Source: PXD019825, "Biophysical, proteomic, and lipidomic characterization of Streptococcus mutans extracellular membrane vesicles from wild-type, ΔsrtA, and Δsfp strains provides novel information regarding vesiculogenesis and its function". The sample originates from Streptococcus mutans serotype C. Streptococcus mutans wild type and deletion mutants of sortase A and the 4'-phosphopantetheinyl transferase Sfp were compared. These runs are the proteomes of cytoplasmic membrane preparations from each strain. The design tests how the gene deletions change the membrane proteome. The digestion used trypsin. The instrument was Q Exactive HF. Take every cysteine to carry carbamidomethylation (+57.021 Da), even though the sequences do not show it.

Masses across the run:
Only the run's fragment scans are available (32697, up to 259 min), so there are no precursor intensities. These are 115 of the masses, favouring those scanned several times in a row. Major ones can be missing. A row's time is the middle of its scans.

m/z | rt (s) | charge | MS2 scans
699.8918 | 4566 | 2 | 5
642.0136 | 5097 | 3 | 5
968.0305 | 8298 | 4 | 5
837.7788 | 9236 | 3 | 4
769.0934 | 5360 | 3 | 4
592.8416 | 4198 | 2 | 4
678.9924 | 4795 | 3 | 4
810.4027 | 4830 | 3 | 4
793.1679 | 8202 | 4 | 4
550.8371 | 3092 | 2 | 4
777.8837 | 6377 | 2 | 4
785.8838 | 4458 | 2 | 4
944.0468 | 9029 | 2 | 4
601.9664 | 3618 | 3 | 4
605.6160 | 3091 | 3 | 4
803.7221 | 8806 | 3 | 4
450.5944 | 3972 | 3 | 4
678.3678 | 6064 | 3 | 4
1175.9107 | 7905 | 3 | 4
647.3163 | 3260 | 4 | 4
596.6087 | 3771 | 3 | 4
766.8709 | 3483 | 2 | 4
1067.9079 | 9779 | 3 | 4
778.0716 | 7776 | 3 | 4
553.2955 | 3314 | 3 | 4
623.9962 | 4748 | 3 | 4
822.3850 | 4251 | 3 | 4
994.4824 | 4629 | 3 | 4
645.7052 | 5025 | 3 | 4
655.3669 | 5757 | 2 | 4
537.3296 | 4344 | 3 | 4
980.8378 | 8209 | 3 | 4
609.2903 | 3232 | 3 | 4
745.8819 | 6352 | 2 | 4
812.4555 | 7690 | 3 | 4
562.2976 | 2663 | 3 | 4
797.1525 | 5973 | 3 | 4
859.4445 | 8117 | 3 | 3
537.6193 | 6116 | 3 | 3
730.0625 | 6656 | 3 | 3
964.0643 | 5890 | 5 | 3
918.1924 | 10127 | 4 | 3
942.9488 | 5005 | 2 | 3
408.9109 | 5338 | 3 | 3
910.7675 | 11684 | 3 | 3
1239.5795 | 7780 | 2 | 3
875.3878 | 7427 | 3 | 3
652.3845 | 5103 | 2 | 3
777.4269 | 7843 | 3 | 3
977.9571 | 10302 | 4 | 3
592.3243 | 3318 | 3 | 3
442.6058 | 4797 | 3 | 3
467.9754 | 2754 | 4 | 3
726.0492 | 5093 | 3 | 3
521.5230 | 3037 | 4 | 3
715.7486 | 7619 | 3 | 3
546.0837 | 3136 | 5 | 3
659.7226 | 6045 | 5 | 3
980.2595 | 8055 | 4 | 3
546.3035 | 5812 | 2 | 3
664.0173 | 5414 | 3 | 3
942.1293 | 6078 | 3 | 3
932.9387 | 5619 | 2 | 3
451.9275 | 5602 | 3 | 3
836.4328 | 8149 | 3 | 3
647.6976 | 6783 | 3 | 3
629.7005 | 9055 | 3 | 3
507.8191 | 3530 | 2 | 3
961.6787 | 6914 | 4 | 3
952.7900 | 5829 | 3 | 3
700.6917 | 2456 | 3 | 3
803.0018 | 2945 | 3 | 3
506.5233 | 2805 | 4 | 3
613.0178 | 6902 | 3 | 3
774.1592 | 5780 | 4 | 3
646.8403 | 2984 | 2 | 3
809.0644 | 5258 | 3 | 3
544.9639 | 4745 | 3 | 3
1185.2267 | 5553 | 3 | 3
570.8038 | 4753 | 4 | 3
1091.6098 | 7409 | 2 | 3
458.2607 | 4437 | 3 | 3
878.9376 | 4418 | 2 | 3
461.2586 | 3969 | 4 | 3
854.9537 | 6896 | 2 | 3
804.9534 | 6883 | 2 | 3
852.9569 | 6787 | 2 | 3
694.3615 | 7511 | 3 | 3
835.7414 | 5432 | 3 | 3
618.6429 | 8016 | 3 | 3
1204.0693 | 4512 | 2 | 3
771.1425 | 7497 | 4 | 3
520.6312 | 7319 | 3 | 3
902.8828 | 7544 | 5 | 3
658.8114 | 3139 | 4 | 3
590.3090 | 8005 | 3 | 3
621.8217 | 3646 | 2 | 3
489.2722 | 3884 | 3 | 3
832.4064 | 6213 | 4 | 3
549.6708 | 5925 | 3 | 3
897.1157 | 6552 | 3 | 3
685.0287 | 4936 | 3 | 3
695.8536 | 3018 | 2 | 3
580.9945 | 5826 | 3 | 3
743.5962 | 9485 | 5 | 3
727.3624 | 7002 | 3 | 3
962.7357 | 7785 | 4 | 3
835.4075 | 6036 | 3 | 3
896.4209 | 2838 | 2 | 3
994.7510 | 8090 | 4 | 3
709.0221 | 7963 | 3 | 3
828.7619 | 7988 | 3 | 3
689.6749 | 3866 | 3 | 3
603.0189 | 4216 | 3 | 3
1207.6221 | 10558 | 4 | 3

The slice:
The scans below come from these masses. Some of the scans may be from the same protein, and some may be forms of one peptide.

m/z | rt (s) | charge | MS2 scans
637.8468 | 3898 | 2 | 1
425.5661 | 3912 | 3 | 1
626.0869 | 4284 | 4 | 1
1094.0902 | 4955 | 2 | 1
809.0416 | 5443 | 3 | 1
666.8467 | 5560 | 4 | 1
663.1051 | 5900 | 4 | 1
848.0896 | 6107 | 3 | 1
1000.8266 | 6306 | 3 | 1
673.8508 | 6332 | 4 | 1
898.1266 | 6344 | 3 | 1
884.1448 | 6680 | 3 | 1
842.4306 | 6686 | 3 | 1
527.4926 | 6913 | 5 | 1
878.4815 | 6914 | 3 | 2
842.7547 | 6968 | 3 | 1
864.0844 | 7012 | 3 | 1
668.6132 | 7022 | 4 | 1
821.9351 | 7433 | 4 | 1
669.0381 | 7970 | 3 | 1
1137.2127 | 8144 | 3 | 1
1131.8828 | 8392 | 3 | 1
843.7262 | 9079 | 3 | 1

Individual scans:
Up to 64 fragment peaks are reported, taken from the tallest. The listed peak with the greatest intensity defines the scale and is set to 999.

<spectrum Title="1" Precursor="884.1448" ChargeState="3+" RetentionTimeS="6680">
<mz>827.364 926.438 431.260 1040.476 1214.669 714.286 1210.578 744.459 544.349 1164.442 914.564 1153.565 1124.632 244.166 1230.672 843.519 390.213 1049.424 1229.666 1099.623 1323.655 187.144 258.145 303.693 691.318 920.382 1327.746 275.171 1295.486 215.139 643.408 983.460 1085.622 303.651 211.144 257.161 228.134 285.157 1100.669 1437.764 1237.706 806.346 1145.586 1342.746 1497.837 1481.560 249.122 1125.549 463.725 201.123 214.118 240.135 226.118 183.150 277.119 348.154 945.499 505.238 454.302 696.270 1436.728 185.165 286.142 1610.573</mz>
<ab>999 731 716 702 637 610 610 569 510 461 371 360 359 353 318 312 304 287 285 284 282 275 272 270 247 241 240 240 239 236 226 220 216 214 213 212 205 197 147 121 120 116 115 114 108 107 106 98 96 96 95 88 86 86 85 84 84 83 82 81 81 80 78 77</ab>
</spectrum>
Fragment assignments: int. VT 201.123, int. VGG 214.118, int. VQ 228.134, y2-H2O 257.161, y2-NH3 258.145, y2 275.171, int. GVQ 285.157, y4 431.260, b9(2+) 463.725, y5 544.349, y6 643.408, b7-H2O 696.270, b7 714.286, y7 744.459, b8 827.364, y8 843.519, y9 914.564, b9 926.438, b10 983.460, b11 1040.476, b12 1153.565, b13 1210.578, y12 1214.669, b14 1323.655, y13 1327.746, b15 1436.728, y15 1497.837
Candidates, best first:
1. HFADDGAIVGGIGLLDGQAVTVIGVQK, probability 0.99
From: Acetyl-coenzyme A carboxylase carboxyl transferase subunit alpha (accA, A0AAX1K2C5)

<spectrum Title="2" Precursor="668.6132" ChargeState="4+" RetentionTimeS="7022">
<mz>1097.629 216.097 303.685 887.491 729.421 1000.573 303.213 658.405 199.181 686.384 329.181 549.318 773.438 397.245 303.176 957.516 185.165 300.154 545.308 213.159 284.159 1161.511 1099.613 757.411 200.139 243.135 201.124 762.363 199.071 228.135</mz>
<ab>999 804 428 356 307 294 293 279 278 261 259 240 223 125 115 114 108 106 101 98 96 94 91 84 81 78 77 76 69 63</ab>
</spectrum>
Fragment assignments: b2-NH3 199.071, int. NL-CO 200.139, b2 216.097, int. NL 228.135, int. IE 243.135, y2 303.213, b3 329.181, y9(2+) 549.318, y7 887.491, y8 1000.573, y9 1097.629
Candidates, best first:
1. TNLIEELKNLDQYPLNDLLEKR, probability 0.90
From: Acetyl-coenzyme A carboxylase carboxyl transferase subunit alpha (accA, A0AAX1K2C5)

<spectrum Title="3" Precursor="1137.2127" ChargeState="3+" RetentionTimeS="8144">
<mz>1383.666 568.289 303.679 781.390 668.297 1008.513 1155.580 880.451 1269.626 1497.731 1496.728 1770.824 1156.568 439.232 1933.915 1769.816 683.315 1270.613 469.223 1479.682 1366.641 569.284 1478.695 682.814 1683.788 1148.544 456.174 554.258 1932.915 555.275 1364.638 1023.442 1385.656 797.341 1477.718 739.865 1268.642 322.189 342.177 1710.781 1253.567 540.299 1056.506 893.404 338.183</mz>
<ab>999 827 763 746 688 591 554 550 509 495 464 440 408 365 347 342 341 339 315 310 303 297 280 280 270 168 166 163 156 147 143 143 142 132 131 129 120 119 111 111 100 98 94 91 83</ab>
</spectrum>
Fragment assignments: b3 322.189, y2 338.183, int. INN 342.177, y3 439.232, int. PQDD 456.174, b4 469.223, a5 540.299, y4 554.258, b5 568.289, y9-H2O(2+) 569.284, y5 668.297, b12(2+) 682.814, b12(2+) 13C 683.315, y12-H2O(2+) 739.865, y6 781.390, y7 880.451, y8 1008.513, b9 1023.442, y9 1155.580, y10 1269.626, b12 1364.638, y11-NH3 1366.641, y11 1383.666, b13 1477.718, y12 1496.728, y12 13C 1497.731, b15-NH3 1710.781, y15 1932.915, y15 13C 1933.915
Candidates, best first:
1. AHLM(+15.99)VPQDDINNLYSWLNNFQVLNDTYR, probability 0.99
From: phosphoenolpyruvate carboxykinase (ATP) (IGS65_001645, A0AAX1K3W5)

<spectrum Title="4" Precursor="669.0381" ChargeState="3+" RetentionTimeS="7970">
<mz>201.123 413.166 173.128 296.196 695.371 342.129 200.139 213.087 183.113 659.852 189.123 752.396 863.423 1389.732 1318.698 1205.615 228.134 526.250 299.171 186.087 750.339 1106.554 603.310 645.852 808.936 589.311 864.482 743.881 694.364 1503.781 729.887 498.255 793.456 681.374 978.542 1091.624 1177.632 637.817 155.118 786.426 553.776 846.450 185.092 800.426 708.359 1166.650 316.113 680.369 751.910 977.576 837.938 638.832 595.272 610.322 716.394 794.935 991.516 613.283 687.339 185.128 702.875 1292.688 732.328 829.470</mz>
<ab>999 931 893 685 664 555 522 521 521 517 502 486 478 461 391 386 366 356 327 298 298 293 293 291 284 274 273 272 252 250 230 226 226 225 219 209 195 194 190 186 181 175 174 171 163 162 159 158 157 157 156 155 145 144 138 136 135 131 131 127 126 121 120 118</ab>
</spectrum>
Fragment assignments: a2 173.128, b2-H2O 183.113, y2 189.123, b2 201.123, b3-H2O 296.196, int. LAN 299.171, int. DEA 316.113, int. PDE 342.129, int. PDEA 413.166, int. PDEAI 526.250, int. PDEAIS 613.283, b7-H2O 708.359, y8 829.470, y16-NH3(2+) 837.938, y16(2+) 846.450, y11 1166.650
Candidates, best first:
1. LSLPDEAISHLKDVLANLG, probability 0.90
From: phosphoenolpyruvate carboxykinase (ATP) (IGS65_001645, A0AAX1K3W5)

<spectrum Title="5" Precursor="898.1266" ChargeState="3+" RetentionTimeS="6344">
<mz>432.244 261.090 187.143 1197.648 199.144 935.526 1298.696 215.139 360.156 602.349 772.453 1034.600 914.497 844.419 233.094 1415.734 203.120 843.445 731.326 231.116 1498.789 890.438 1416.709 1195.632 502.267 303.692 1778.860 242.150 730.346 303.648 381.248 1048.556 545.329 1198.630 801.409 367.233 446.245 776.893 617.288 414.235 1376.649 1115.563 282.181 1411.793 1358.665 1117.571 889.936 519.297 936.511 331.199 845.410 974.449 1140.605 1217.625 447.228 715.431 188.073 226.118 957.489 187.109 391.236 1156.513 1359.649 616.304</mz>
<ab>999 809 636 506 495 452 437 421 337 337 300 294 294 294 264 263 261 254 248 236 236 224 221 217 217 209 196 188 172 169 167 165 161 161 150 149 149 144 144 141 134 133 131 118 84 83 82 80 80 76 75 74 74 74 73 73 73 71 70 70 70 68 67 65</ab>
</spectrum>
Fragment assignments: a2 233.094, b2 261.090, b3 360.156, y3 391.236, y4-NH3 502.267, y4 519.297, y13(2+) 776.893, b7 801.409, y15(2+) 889.936, b8 914.497, b17(2+) 974.449, y9 1048.556, y19(2+) 1117.571, b10 1140.605, y10 1195.632, y12 1415.734, y15 1778.860
Candidates, best first:
1. MEVVDKVIPEHGYFSSEIIQMLK, probability 0.99
From: Acetyl-coenzyme A carboxylase carboxyl transferase subunit alpha (accA, A0AAX1K2C5)
Looks chimeric with: VVVSLTYVYGIGLPTSK/2 at m/z 898.51, with b2 199.144, y4 432.244, y5 545.329, y6 602.349, y7 715.431, y8 772.453, y11 1197.648, y12 1298.696

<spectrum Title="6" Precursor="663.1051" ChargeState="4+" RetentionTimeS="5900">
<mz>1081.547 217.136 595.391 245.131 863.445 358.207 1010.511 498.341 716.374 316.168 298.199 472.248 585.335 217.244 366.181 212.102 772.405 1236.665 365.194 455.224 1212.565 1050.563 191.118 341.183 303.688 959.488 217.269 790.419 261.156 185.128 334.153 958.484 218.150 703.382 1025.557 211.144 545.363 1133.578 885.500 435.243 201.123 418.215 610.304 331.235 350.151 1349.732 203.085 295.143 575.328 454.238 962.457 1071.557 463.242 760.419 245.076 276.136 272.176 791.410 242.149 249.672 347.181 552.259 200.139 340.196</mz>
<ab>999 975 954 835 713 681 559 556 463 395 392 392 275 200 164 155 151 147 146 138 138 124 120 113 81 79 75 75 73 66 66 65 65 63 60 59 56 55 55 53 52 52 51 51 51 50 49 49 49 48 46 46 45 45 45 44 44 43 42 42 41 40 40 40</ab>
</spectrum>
Fragment assignments: a2 200.139, y4(2+) 249.672, y5(2+) 298.199, b3-H2O 347.181, b3 365.194, y4 498.341, b5 575.328, y5 595.391, b6 703.382, b7-H2O 772.405, b7 790.419, b8-H2O 885.500, y9 1025.557, b9 1050.563, b11 1349.732
Candidates, best first:
1. INHPIQSIFWIM(+15.99)KDDSLPPLIR, probability 0.90
From: phosphoenolpyruvate carboxykinase (ATP) (IGS65_001645, A0AAX1K3W5)

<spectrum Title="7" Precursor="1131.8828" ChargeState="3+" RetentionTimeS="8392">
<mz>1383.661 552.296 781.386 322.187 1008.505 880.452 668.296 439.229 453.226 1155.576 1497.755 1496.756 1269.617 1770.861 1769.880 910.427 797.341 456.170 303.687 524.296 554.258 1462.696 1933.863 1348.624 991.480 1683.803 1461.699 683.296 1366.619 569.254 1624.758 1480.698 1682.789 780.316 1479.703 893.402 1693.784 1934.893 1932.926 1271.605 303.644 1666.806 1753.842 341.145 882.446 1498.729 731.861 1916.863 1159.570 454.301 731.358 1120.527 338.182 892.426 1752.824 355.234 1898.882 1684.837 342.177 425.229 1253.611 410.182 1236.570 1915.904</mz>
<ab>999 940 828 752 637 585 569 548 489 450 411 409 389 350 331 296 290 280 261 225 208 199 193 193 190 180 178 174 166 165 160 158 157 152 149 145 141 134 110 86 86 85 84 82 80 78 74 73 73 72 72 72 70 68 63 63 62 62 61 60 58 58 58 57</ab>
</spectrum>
Compared with scan 3, the neutral mass is about 15.99 Da lighter. The peaks in common include scan 3's y6, y7, y8, y9, y10, y11, y12 and y15. Shifted by that mass: scan 3's b4 to 453.226, b5 to 552.296, b12 to 1348.624, b13 to 1461.699.
Fragment assignments: b3 322.187, y2 338.182, int. PQD 341.145, int. INN 342.177, a4 425.229, y3 439.229, b4 453.226, int. PQDD 456.170, a5 524.296, b5 552.296, y4 554.258, int. PQDDI 569.254, y5 668.296, int. PQDDIN 683.296, b13(2+) 731.358, b13(2+) 13C 731.861, y6 781.386, y7 880.452, b8 892.426, y8-NH3 991.480, y8 1008.505, b10 1120.527, y9 1155.576, y10 1269.617, b12 1348.624, y11-NH3 1366.619, y11 1383.661, b13 1461.699, y24-NH3(2+) 1462.696, y12-NH3 1479.703, y12-NH3 13C 1480.698, y12 1496.756, y12 13C 1497.755, b14 1624.758, b15-H2O 1693.784, y14-NH3 1752.824, y14-NH3 13C 1753.842, y14 1769.880, y15-NH3 1915.904, y15 1932.926
Candidates, best first:
1. AHLMVPQDDINNLYSWLNNFQVLNDTYR, probability 0.99
From: phosphoenolpyruvate carboxykinase (ATP) (IGS65_001645, A0AAX1K3W5)

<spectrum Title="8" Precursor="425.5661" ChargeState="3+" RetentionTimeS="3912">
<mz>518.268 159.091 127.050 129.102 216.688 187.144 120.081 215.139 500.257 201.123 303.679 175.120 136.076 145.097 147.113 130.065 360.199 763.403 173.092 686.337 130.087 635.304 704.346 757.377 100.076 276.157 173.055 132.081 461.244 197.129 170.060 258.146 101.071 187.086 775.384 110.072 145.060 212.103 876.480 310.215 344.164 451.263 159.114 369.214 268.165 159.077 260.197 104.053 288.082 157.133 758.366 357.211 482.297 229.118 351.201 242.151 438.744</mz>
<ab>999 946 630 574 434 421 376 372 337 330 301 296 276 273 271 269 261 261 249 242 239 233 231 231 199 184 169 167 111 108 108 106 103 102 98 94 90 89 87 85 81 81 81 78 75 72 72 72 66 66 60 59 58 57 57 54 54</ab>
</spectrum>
Fragment assignments: a2 145.097, imm W 159.091, b2 173.092, y1 175.120, b3-H2O 268.165, y6-NH3(2+) 344.164, y3 360.199, b4-H2O 369.214, y4 461.244, b5-H2O 482.297, y5-H2O 500.257, y5 518.268, y6-H2O 686.337, y6 704.346, y7-H2O 757.377, y7 775.384
Candidates, best first:
1. ATLTLAWGTANR, probability 0.99
From: phosphoenolpyruvate carboxykinase (ATP) (IGS65_001645, A0AAX1K3W5)

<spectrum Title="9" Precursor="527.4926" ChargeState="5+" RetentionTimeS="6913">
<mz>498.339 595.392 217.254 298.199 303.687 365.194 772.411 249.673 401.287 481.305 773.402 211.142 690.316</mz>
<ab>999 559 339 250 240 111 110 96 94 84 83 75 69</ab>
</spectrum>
Compared with scan 6, the neutral mass is about 15.96 Da lighter. Recurring here: that scan's b3, y4, y4(2+), y5 and y5(2+).
Fragment assignments: int. PI 211.142, y4(2+) 249.673, y5(2+) 298.199, b3 365.194, y3 401.287, y4 498.339, y5 595.392, b7-H2O 772.411
Candidates, best first:
1. INHPIQSIFWIMKDDSLPPLIR, probability 0.60
2. something else, probability 0.40
From: phosphoenolpyruvate carboxykinase (ATP) (IGS65_001645, A0AAX1K3W5), if the peptide is right

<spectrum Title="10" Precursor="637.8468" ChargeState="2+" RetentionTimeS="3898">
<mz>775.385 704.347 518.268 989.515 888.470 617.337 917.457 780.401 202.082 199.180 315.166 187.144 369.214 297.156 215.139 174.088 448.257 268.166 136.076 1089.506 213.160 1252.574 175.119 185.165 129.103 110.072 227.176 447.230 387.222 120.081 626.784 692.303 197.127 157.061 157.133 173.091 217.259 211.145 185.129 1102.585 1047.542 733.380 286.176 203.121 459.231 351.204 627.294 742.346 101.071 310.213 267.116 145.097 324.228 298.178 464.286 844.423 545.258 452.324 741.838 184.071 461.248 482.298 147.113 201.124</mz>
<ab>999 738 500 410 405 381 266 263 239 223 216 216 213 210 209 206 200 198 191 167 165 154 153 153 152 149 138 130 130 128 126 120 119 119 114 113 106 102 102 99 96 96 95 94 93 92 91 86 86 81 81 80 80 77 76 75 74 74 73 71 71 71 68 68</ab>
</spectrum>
The same neutral mass as scan 8, in a different charge state and at about the same time. The peaks in common include scan 8's b2, y1, y4, y5, y6 and y7.
Fragment assignments: a2 145.097, b2 173.091, y1 175.119, b3-H2O 268.166, b3 286.176, b4-H2O 369.214, b4 387.222, y4 461.248, b5-H2O 482.298, y5 518.268, y6 704.347, y7 775.385, y8 888.470, y9 989.515
Candidates, best first:
1. ATLTLAWGTANR, probability 0.99
From: phosphoenolpyruvate carboxykinase (ATP) (IGS65_001645, A0AAX1K3W5)
Looks chimeric with: NSIIVMYGDHYGIANSR/3 at m/z 637.31, with b2 202.082, b3 315.166, y4 447.230, y6 617.337, y7 780.401, y8 917.457, y10 1089.506, y11 1252.574

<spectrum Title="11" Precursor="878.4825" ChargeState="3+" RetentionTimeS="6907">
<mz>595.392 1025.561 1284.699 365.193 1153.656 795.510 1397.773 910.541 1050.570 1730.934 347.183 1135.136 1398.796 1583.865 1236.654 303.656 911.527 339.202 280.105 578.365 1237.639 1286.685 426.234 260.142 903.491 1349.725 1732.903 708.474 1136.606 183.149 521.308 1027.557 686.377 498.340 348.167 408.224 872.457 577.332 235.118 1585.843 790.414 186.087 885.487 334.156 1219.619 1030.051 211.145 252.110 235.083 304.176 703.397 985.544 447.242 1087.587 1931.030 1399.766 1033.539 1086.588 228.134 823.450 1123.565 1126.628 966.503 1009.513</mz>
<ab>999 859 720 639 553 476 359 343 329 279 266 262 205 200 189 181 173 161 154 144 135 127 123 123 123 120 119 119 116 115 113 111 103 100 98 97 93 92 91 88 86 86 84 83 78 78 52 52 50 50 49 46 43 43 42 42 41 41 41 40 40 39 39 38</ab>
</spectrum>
Relative to scan 6, the neutral mass is about 15.97 Da lighter. The peaks in common include that scan's b3, b6, b7, b9, b11, y4, y5 and y9.
Fragment assignments: int. PI-CO 183.149, int. PI 211.145, b2 228.134, int. HP 235.118, int. NH 252.110, int. MK 260.142, int. FW 334.156, int. PIQ 339.202, b3-H2O 347.183, b3-NH3 348.167, b3 365.193, int. PIQS 426.234, int. IFW 447.242, y4 498.340, y10(2+) 577.332, y5-NH3 578.365, y5 595.392, b6 703.397, y6 708.474, b7 790.414, y7 795.510, b8-H2O 885.487, b8 903.491, y8 910.541, y9 1025.561, y17(2+) 1030.051, b9-NH3 1033.539, b9 1050.570, y18(2+) 1086.588, y19-NH3(2+) 1126.628, y19(2+) 1135.136, y10 1153.656, b10-NH3 1219.619, b10 1236.654, y11 1284.699, b11 1349.725, y12 1397.773, y13 1583.865, y14 1730.934, y16 1931.030
Candidates, best first:
1. INHPIQSIFWIMKDDSLPPLIR, probability 0.99
From: phosphoenolpyruvate carboxykinase (ATP) (IGS65_001645, A0AAX1K3W5)

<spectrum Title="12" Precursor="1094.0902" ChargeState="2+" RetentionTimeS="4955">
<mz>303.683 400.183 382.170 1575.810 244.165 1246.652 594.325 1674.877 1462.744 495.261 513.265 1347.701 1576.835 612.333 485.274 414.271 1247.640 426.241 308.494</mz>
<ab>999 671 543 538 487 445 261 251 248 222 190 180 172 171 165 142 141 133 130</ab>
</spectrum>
Fragment assignments: y2 244.165, b4-H2O 382.170, b4 400.183, y4 414.271, b5-H2O 495.261, b5 513.265, b6-H2O 594.325, b6 612.333, y13 1347.701, y14 1462.744, y15 1575.810, y16 1674.877
Candidates, best first:
1. SPNTIVLDTPVAHAEDLGLPK, probability 0.90
From: phosphoenolpyruvate carboxykinase (ATP) (IGS65_001645, A0AAX1K3W5)

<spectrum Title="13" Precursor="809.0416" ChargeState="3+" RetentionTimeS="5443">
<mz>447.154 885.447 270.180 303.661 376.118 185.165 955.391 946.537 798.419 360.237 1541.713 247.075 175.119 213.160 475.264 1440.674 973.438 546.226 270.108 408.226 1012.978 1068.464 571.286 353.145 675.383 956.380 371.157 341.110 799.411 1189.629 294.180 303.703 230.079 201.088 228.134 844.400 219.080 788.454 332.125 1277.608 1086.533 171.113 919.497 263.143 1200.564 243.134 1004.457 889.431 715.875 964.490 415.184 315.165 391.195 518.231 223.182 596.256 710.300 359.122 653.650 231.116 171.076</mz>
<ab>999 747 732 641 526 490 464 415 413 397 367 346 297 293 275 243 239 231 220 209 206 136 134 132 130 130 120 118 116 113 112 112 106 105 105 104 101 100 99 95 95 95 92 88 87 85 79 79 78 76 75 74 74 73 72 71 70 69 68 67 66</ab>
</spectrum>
Fragment assignments: no assignments
Candidates, best first: no confident match

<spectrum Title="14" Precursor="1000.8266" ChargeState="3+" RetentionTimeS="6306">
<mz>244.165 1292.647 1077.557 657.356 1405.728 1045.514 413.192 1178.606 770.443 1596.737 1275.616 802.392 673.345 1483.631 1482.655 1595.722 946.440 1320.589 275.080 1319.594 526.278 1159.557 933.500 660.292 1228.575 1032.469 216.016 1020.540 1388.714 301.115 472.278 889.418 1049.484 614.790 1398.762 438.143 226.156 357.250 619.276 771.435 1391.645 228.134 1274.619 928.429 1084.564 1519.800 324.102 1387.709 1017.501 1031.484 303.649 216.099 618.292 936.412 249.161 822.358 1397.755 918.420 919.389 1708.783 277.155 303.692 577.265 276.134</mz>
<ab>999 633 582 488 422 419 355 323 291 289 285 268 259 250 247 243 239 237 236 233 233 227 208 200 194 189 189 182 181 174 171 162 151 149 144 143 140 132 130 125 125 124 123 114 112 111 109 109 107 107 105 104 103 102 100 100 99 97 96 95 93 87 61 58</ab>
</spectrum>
Fragment assignments: int. NT 216.099, y2-H2O 226.156, int. IN 228.134, y2 244.165, int. YI-CO 249.161, int. NC 275.080, b2 276.134, int. YI 277.155, int. GQD 301.115, int. CY 324.102, y3 357.250, b3 413.192, int. NCY 438.143, y4 472.278, b4 526.278, y6 657.356, b11(2+) 660.292, b5 673.345, y7 770.443, b6 802.392, b7 889.418, b8-H2O 928.429, y8 933.500, b8 946.440, y9 1020.540, b9 1045.514, y10 1077.557, b10 1159.557, y11 1178.606, y12-H2O 1274.619, y12-NH3 1275.616, y12 1292.647, b11 1319.594, b11 13C 1320.589, y13-H2O 1387.709, y13-NH3 1388.714, y13 1405.728, b12 1482.655, b13 1595.722, b13 13C 1596.737
Candidates, best first:
1. FQHLFESGVNCYIINTGSYLGQDIPK, probability 0.99
From: phosphoenolpyruvate carboxykinase (ATP) (IGS65_001645, A0AAX1K3W5)

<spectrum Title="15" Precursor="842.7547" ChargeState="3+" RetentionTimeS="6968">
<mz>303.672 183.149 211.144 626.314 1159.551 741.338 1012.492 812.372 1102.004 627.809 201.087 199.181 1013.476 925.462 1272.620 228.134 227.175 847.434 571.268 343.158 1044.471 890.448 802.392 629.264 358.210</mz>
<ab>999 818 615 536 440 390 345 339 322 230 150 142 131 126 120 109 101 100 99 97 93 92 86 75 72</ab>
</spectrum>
Fragment assignments: a2 183.149, b2 211.144, int. PIF 358.210, y6 626.314, b11(2+) 627.809, y7 741.338, y8 812.372, y9 925.462, y10 1012.492, y20(2+) 1102.004, y11 1159.551
Candidates, best first:
1. IPIFGICMGHQLFSLAN(+0.98)GASTYK, probability 0.90
From: Carbamoyl phosphate synthase small chain (carA, Q8DUP4)

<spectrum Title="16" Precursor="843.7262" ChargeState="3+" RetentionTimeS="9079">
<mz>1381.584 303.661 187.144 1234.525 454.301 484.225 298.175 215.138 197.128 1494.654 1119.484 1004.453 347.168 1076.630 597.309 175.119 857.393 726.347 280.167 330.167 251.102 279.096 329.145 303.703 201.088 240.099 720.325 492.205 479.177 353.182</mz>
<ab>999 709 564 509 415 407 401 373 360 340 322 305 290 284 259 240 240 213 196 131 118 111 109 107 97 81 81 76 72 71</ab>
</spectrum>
Fragment assignments: y1 175.119, a2 187.144, b2-H2O 197.128, int. AE 201.088, b2 215.138, int. DY-CO 251.102, int. DY 279.096, b3-H2O 298.175, int. AEQ 329.145, int. TLD 330.167, y3 347.168, int. DYAE 479.177, y4 484.225, int. YAEQ 492.205, y5 597.309, y6 726.347, y7 857.393, y8 1004.453, y9 1119.484, y10 1234.525, y11 1381.584, y12 1494.654
Candidates, best first:
1. LTTLDYAEQIFDDFMELHGDR, probability 0.99
From: Acetyl-coenzyme A carboxylase carboxyl transferase subunit alpha (accA, A0AAX1K2C5)

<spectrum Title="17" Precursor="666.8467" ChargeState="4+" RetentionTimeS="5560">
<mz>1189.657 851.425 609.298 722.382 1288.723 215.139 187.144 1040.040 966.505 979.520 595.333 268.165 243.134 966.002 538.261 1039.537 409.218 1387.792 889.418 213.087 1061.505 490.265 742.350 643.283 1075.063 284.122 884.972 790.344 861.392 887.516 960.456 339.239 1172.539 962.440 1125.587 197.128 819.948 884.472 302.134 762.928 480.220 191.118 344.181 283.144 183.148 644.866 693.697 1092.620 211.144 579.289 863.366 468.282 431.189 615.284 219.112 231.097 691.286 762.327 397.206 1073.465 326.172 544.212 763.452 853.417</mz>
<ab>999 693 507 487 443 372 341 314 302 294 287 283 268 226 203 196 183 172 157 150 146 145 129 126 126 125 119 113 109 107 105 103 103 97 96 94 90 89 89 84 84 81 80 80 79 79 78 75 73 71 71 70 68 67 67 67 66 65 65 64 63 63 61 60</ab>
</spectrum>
Fragment assignments: int. PL-CO 183.148, int. TI-CO 187.144, int. AF-CO 191.118, int. VP 197.128, int. PL 211.144, int. ET-H2O 213.087, int. TI 215.139, int. AF 219.112, int. ET 231.097, int. IE 243.134, b3-H2O 268.165, int. ETA-H2O 284.122, int. ETA 302.134, int. TIE-H2O 326.172, int. PLK 339.239, int. TIE 344.181, b4-H2O 397.206, y3 409.218, int. PLKE 468.282, int. ENHV 480.220, y8(2+) 490.265, y4 538.261, int. YENH 544.212, y10(2+) 595.333, y5 609.298, y11(2+) 644.866, y6 722.382, y13(2+) 762.928, y14(2+) 819.948, y7 851.425, y15(2+) 884.472, y15(2+) 13C 884.972, y16(2+) 966.002, y16(2+) 13C 966.505, y8 979.520, y17(2+) 1039.537, y17(2+) 13C 1040.040, y18(2+) 1075.063, y19(2+) 1125.587, y10 1189.657, y11 1288.723, y12 1387.792
Candidates, best first:
1. ATIETAFYENHVVPLKELAEAYR, probability 0.99
From: phosphoenolpyruvate carboxykinase (ATP) (IGS65_001645, A0AAX1K3W5)

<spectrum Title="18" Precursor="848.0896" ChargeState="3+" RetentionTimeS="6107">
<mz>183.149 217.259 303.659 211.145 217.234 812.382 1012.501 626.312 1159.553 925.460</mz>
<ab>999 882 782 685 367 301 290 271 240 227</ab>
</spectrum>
Against scan 15, this peptide measures about 16.00 Da heavier. Recurring here: that scan's b2, y6, y8, y9, y10 and y11.
Fragment assignments: a2 183.149, b2 211.145, y6 626.312, y8 812.382, y9 925.460, y10 1012.501, y11 1159.553
Candidates, best first:
1. IPIFGICM(+15.99)GHQLFSLAN(+0.98)GASTYK, probability 0.85
2. something else, probability 0.15
From: Carbamoyl phosphate synthase small chain (carA, Q8DUP4)

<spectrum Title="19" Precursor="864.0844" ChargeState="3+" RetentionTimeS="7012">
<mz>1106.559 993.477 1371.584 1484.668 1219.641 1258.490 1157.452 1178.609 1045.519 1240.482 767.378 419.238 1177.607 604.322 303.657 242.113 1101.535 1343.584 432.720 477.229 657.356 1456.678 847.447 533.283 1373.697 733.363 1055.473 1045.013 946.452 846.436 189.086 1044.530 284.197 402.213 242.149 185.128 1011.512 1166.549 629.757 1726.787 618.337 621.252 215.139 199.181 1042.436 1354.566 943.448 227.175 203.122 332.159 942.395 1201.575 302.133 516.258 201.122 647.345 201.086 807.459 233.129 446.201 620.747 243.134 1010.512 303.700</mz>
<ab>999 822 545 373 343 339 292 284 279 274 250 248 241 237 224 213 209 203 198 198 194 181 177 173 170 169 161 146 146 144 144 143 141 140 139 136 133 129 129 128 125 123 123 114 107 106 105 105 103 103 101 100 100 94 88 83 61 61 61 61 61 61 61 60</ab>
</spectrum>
Fragment assignments: b2 189.086, int. LI-CO 199.181, int. AE 201.086, int. SL 201.122, int. TL 215.139, int. LI 227.175, b3-H2O 242.113, int. IE 243.134, int. TAE 302.133, int. PYA 332.159, y3-NH3 402.213, y3 419.238, y7(2+) 432.720, int. PYAN 446.201, y4-NH3 516.258, y4 533.283, y5 604.322, y6 767.378, y8 993.477, b10 1042.436, y19(2+) 1101.535, y9 1106.559, b11 1157.452, y21(2+) 1201.575, y10 1219.641, b12-H2O 1240.482, b12 1258.490, a13 1343.584, b13-NH3 1354.566, b13 1371.584, a14 1456.678, b14 1484.668, b16 1726.787
Candidates, best first:
1. STAENTTDSLDTLIIEPYANPFR, carrying a sodium ion in place of a proton (+21.982 Da) at an undetermined site, probability 0.90
From: phosphoenolpyruvate carboxykinase (ATP) (IGS65_001645, A0AAX1K3W5)

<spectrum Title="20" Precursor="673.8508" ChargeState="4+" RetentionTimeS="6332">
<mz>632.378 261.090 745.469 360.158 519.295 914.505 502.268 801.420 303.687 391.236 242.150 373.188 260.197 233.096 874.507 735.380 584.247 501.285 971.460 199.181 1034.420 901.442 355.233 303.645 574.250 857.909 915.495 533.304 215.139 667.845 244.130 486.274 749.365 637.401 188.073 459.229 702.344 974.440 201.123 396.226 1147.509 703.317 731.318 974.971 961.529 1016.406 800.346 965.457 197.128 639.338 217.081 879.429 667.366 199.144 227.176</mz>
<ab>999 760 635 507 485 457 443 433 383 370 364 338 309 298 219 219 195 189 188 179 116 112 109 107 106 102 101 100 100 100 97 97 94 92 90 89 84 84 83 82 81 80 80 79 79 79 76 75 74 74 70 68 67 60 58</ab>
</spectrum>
The same neutral mass as scan 5, in a different charge state and at about the same time. Shared peaks include that scan's b2, b3, b7, b8, y3 and y4.
Fragment assignments: int. VV 199.144, int. II-CO 199.181, int. SE 217.081, int. II 227.176, a2 233.096, int. IQ 242.150, int. DK 244.130, y2 260.197, b2 261.090, int. IIQ 355.233, b3 360.158, int. IQM 373.188, y3 391.236, b4 459.229, int. IIQM 486.274, y4-H2O 501.285, y4-NH3 502.268, y4 519.295, b5 574.250, int. PEHGY 584.247, y5 632.378, b11(2+) 639.338, b12(2+) 667.845, b6 702.344, int. PEHGYF 731.318, y6 745.469, b13(2+) 749.365, b7 801.420, b15-NH3(2+) 857.909, y7 874.507, b16-NH3(2+) 901.442, b8 914.505, y8 961.529, b17-H2O(2+) 965.457
Candidates, best first:
1. MEVVDKVIPEHGYFSSEIIQMLK, probability 0.99
From: Acetyl-coenzyme A carboxylase carboxyl transferase subunit alpha (accA, A0AAX1K2C5)

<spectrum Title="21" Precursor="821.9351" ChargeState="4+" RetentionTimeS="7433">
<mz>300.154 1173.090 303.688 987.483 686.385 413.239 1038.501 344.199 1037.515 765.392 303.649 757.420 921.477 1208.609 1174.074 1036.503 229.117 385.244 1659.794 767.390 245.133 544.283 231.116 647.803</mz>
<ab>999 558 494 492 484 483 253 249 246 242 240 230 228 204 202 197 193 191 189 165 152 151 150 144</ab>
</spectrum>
Fragment assignments: no assignments
Candidates, best first: not identified

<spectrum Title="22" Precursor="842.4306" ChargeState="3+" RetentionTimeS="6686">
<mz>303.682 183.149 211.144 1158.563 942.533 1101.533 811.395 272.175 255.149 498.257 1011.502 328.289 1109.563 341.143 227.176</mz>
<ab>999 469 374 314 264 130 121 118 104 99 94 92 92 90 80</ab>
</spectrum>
Against scan 15, this peptide measures about 0.97 Da lighter. Recurring here: scan 15's b2. Moved by the same mass, divided by the ion's charge: scan 15's y8 to 811.395, y10 to 1011.502, y11 to 1158.563, y20(2+) to 1101.533.
Fragment assignments: a2 183.149, b2 211.144, y4 498.257, y8 811.395, y10 1011.502, y20(2+) 1101.533, y11 1158.563
Candidates, best first:
1. IPIFGICMGHQLFSLANGASTYK, probability 0.90
From: Carbamoyl phosphate synthase small chain (carA, Q8DUP4)

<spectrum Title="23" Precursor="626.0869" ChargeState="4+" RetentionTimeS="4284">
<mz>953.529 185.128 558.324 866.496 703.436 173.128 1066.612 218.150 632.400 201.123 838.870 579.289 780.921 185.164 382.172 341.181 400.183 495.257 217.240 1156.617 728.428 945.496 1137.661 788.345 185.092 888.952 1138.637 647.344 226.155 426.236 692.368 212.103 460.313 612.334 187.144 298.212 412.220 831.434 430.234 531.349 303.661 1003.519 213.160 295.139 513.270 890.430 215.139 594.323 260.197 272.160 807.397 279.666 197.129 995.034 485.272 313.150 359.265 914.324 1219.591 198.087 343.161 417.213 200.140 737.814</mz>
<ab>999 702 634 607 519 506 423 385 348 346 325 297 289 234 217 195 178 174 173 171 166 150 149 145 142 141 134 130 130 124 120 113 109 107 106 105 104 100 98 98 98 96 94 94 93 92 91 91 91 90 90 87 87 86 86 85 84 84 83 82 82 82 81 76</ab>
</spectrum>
Compared with scan 12, the neutral mass is about 314.15 Da heavier. Recurring here: that scan's b4, b5 and b6. Shifted by that mass: that scan's y2 to 558.324 (y5 here), y4 to 728.428 (y7 here).
Fragment assignments: b2 185.092, y2-H2O 200.140, y2-NH3 201.123, y2 218.150, y5(2+) 279.666, int. PNT-H2O 295.139, int. PNT 313.150, int. PKD 341.181, b4-H2O 382.172, b4 400.183, int. PKDA 412.220, int. PNTI 426.236, a5 485.272, b5-H2O 495.257, b5 513.270, y5 558.324, b6-H2O 594.323, b6 612.334, y12(2+) 647.344, y7 728.428, y15(2+) 780.921, y17(2+) 888.952, y18(2+) 945.496, y19(2+) 995.034, y11 1156.617
Candidates, best first:
1. SPNTIVLDTPVAHAEDLGLPKDAK, probability 0.99
From: phosphoenolpyruvate carboxykinase (ATP) (IGS65_001645, A0AAX1K3W5)
Looks chimeric with: LALSYATATVLK/2 at m/z 625.87, with b2 185.128, y2 260.197, b3 298.212, y3 359.265, y4 460.313, y5 531.349, y6 632.400, y7 703.436, y8 866.496, y9 953.529, y10 1066.612

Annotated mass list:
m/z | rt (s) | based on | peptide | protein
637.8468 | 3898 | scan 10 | ATLTLAWGTANR | phosphoenolpyruvate carboxykinase (ATP) (A0AAX1K3W5)
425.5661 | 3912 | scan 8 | ATLTLAWGTANR | phosphoenolpyruvate carboxykinase (ATP) (A0AAX1K3W5)
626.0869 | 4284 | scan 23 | SPNTIVLDTPVAHAEDLGLPKDAK | phosphoenolpyruvate carboxykinase (ATP) (A0AAX1K3W5)
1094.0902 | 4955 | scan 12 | SPNTIVLDTPVAHAEDLGLPK | phosphoenolpyruvate carboxykinase (ATP) (A0AAX1K3W5)
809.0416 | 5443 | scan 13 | unknown | -
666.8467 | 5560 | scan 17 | ATIETAFYENHVVPLKELAEAYR | phosphoenolpyruvate carboxykinase (ATP) (A0AAX1K3W5)
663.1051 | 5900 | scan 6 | INHPIQSIFWIM(+15.99)KDDSLPPLIR | phosphoenolpyruvate carboxykinase (ATP) (A0AAX1K3W5)
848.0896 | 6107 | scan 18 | IPIFGICM(+15.99)GHQLFSLAN(+0.98)GASTYK | carA
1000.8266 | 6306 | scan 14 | FQHLFESGVNCYIINTGSYLGQDIPK | phosphoenolpyruvate carboxykinase (ATP) (A0AAX1K3W5)
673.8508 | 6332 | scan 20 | MEVVDKVIPEHGYFSSEIIQMLK | accA
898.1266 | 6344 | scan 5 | MEVVDKVIPEHGYFSSEIIQMLK | accA
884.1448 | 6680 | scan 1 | HFADDGAIVGGIGLLDGQAVTVIGVQK | accA
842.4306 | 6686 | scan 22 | IPIFGICMGHQLFSLANGASTYK | carA
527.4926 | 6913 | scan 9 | INHPIQSIFWIMKDDSLPPLIR (uncertain) | phosphoenolpyruvate carboxykinase (ATP) (A0AAX1K3W5), if the peptide is right
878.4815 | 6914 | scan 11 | INHPIQSIFWIMKDDSLPPLIR | phosphoenolpyruvate carboxykinase (ATP) (A0AAX1K3W5)
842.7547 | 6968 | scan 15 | IPIFGICMGHQLFSLAN(+0.98)GASTYK | carA
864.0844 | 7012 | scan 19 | STAENTTDSLDTLIIEPYANPFR with a sodium ion in place of a proton (+21.982 Da) (unlocalised) | phosphoenolpyruvate carboxykinase (ATP) (A0AAX1K3W5)
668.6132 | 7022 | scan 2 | TNLIEELKNLDQYPLNDLLEKR | accA
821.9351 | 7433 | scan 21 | unknown | -
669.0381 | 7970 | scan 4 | LSLPDEAISHLKDVLANLG | phosphoenolpyruvate carboxykinase (ATP) (A0AAX1K3W5)
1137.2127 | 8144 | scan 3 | AHLM(+15.99)VPQDDINNLYSWLNNFQVLNDTYR | phosphoenolpyruvate carboxykinase (ATP) (A0AAX1K3W5)
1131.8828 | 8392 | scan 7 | AHLMVPQDDINNLYSWLNNFQVLNDTYR | phosphoenolpyruvate carboxykinase (ATP) (A0AAX1K3W5)
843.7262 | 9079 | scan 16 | LTTLDYAEQIFDDFMELHGDR | accA

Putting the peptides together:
- Scans 1, 2, 5, 16 and 20: 4 peptides of Acetyl-coenzyme A carboxylase carboxyl transferase subunit alpha (accA, A0AAX1K2C5). These scans cover residues 17-64 and 205-249 of its 256 residues.
- Scans 3, 4, 6, 7, 8, 10, 11, 12, 14, 17, 19 and 23: 9 peptides of phosphoenolpyruvate carboxykinase (ATP) (IGS65_001645, A0AAX1K3W5). These scans cover residues 24-46, 51-74, 137-164, 219-230, 362-383, 402-424, 435-460 and 528-546 of its 546 residues. Scan 9 may belong here too.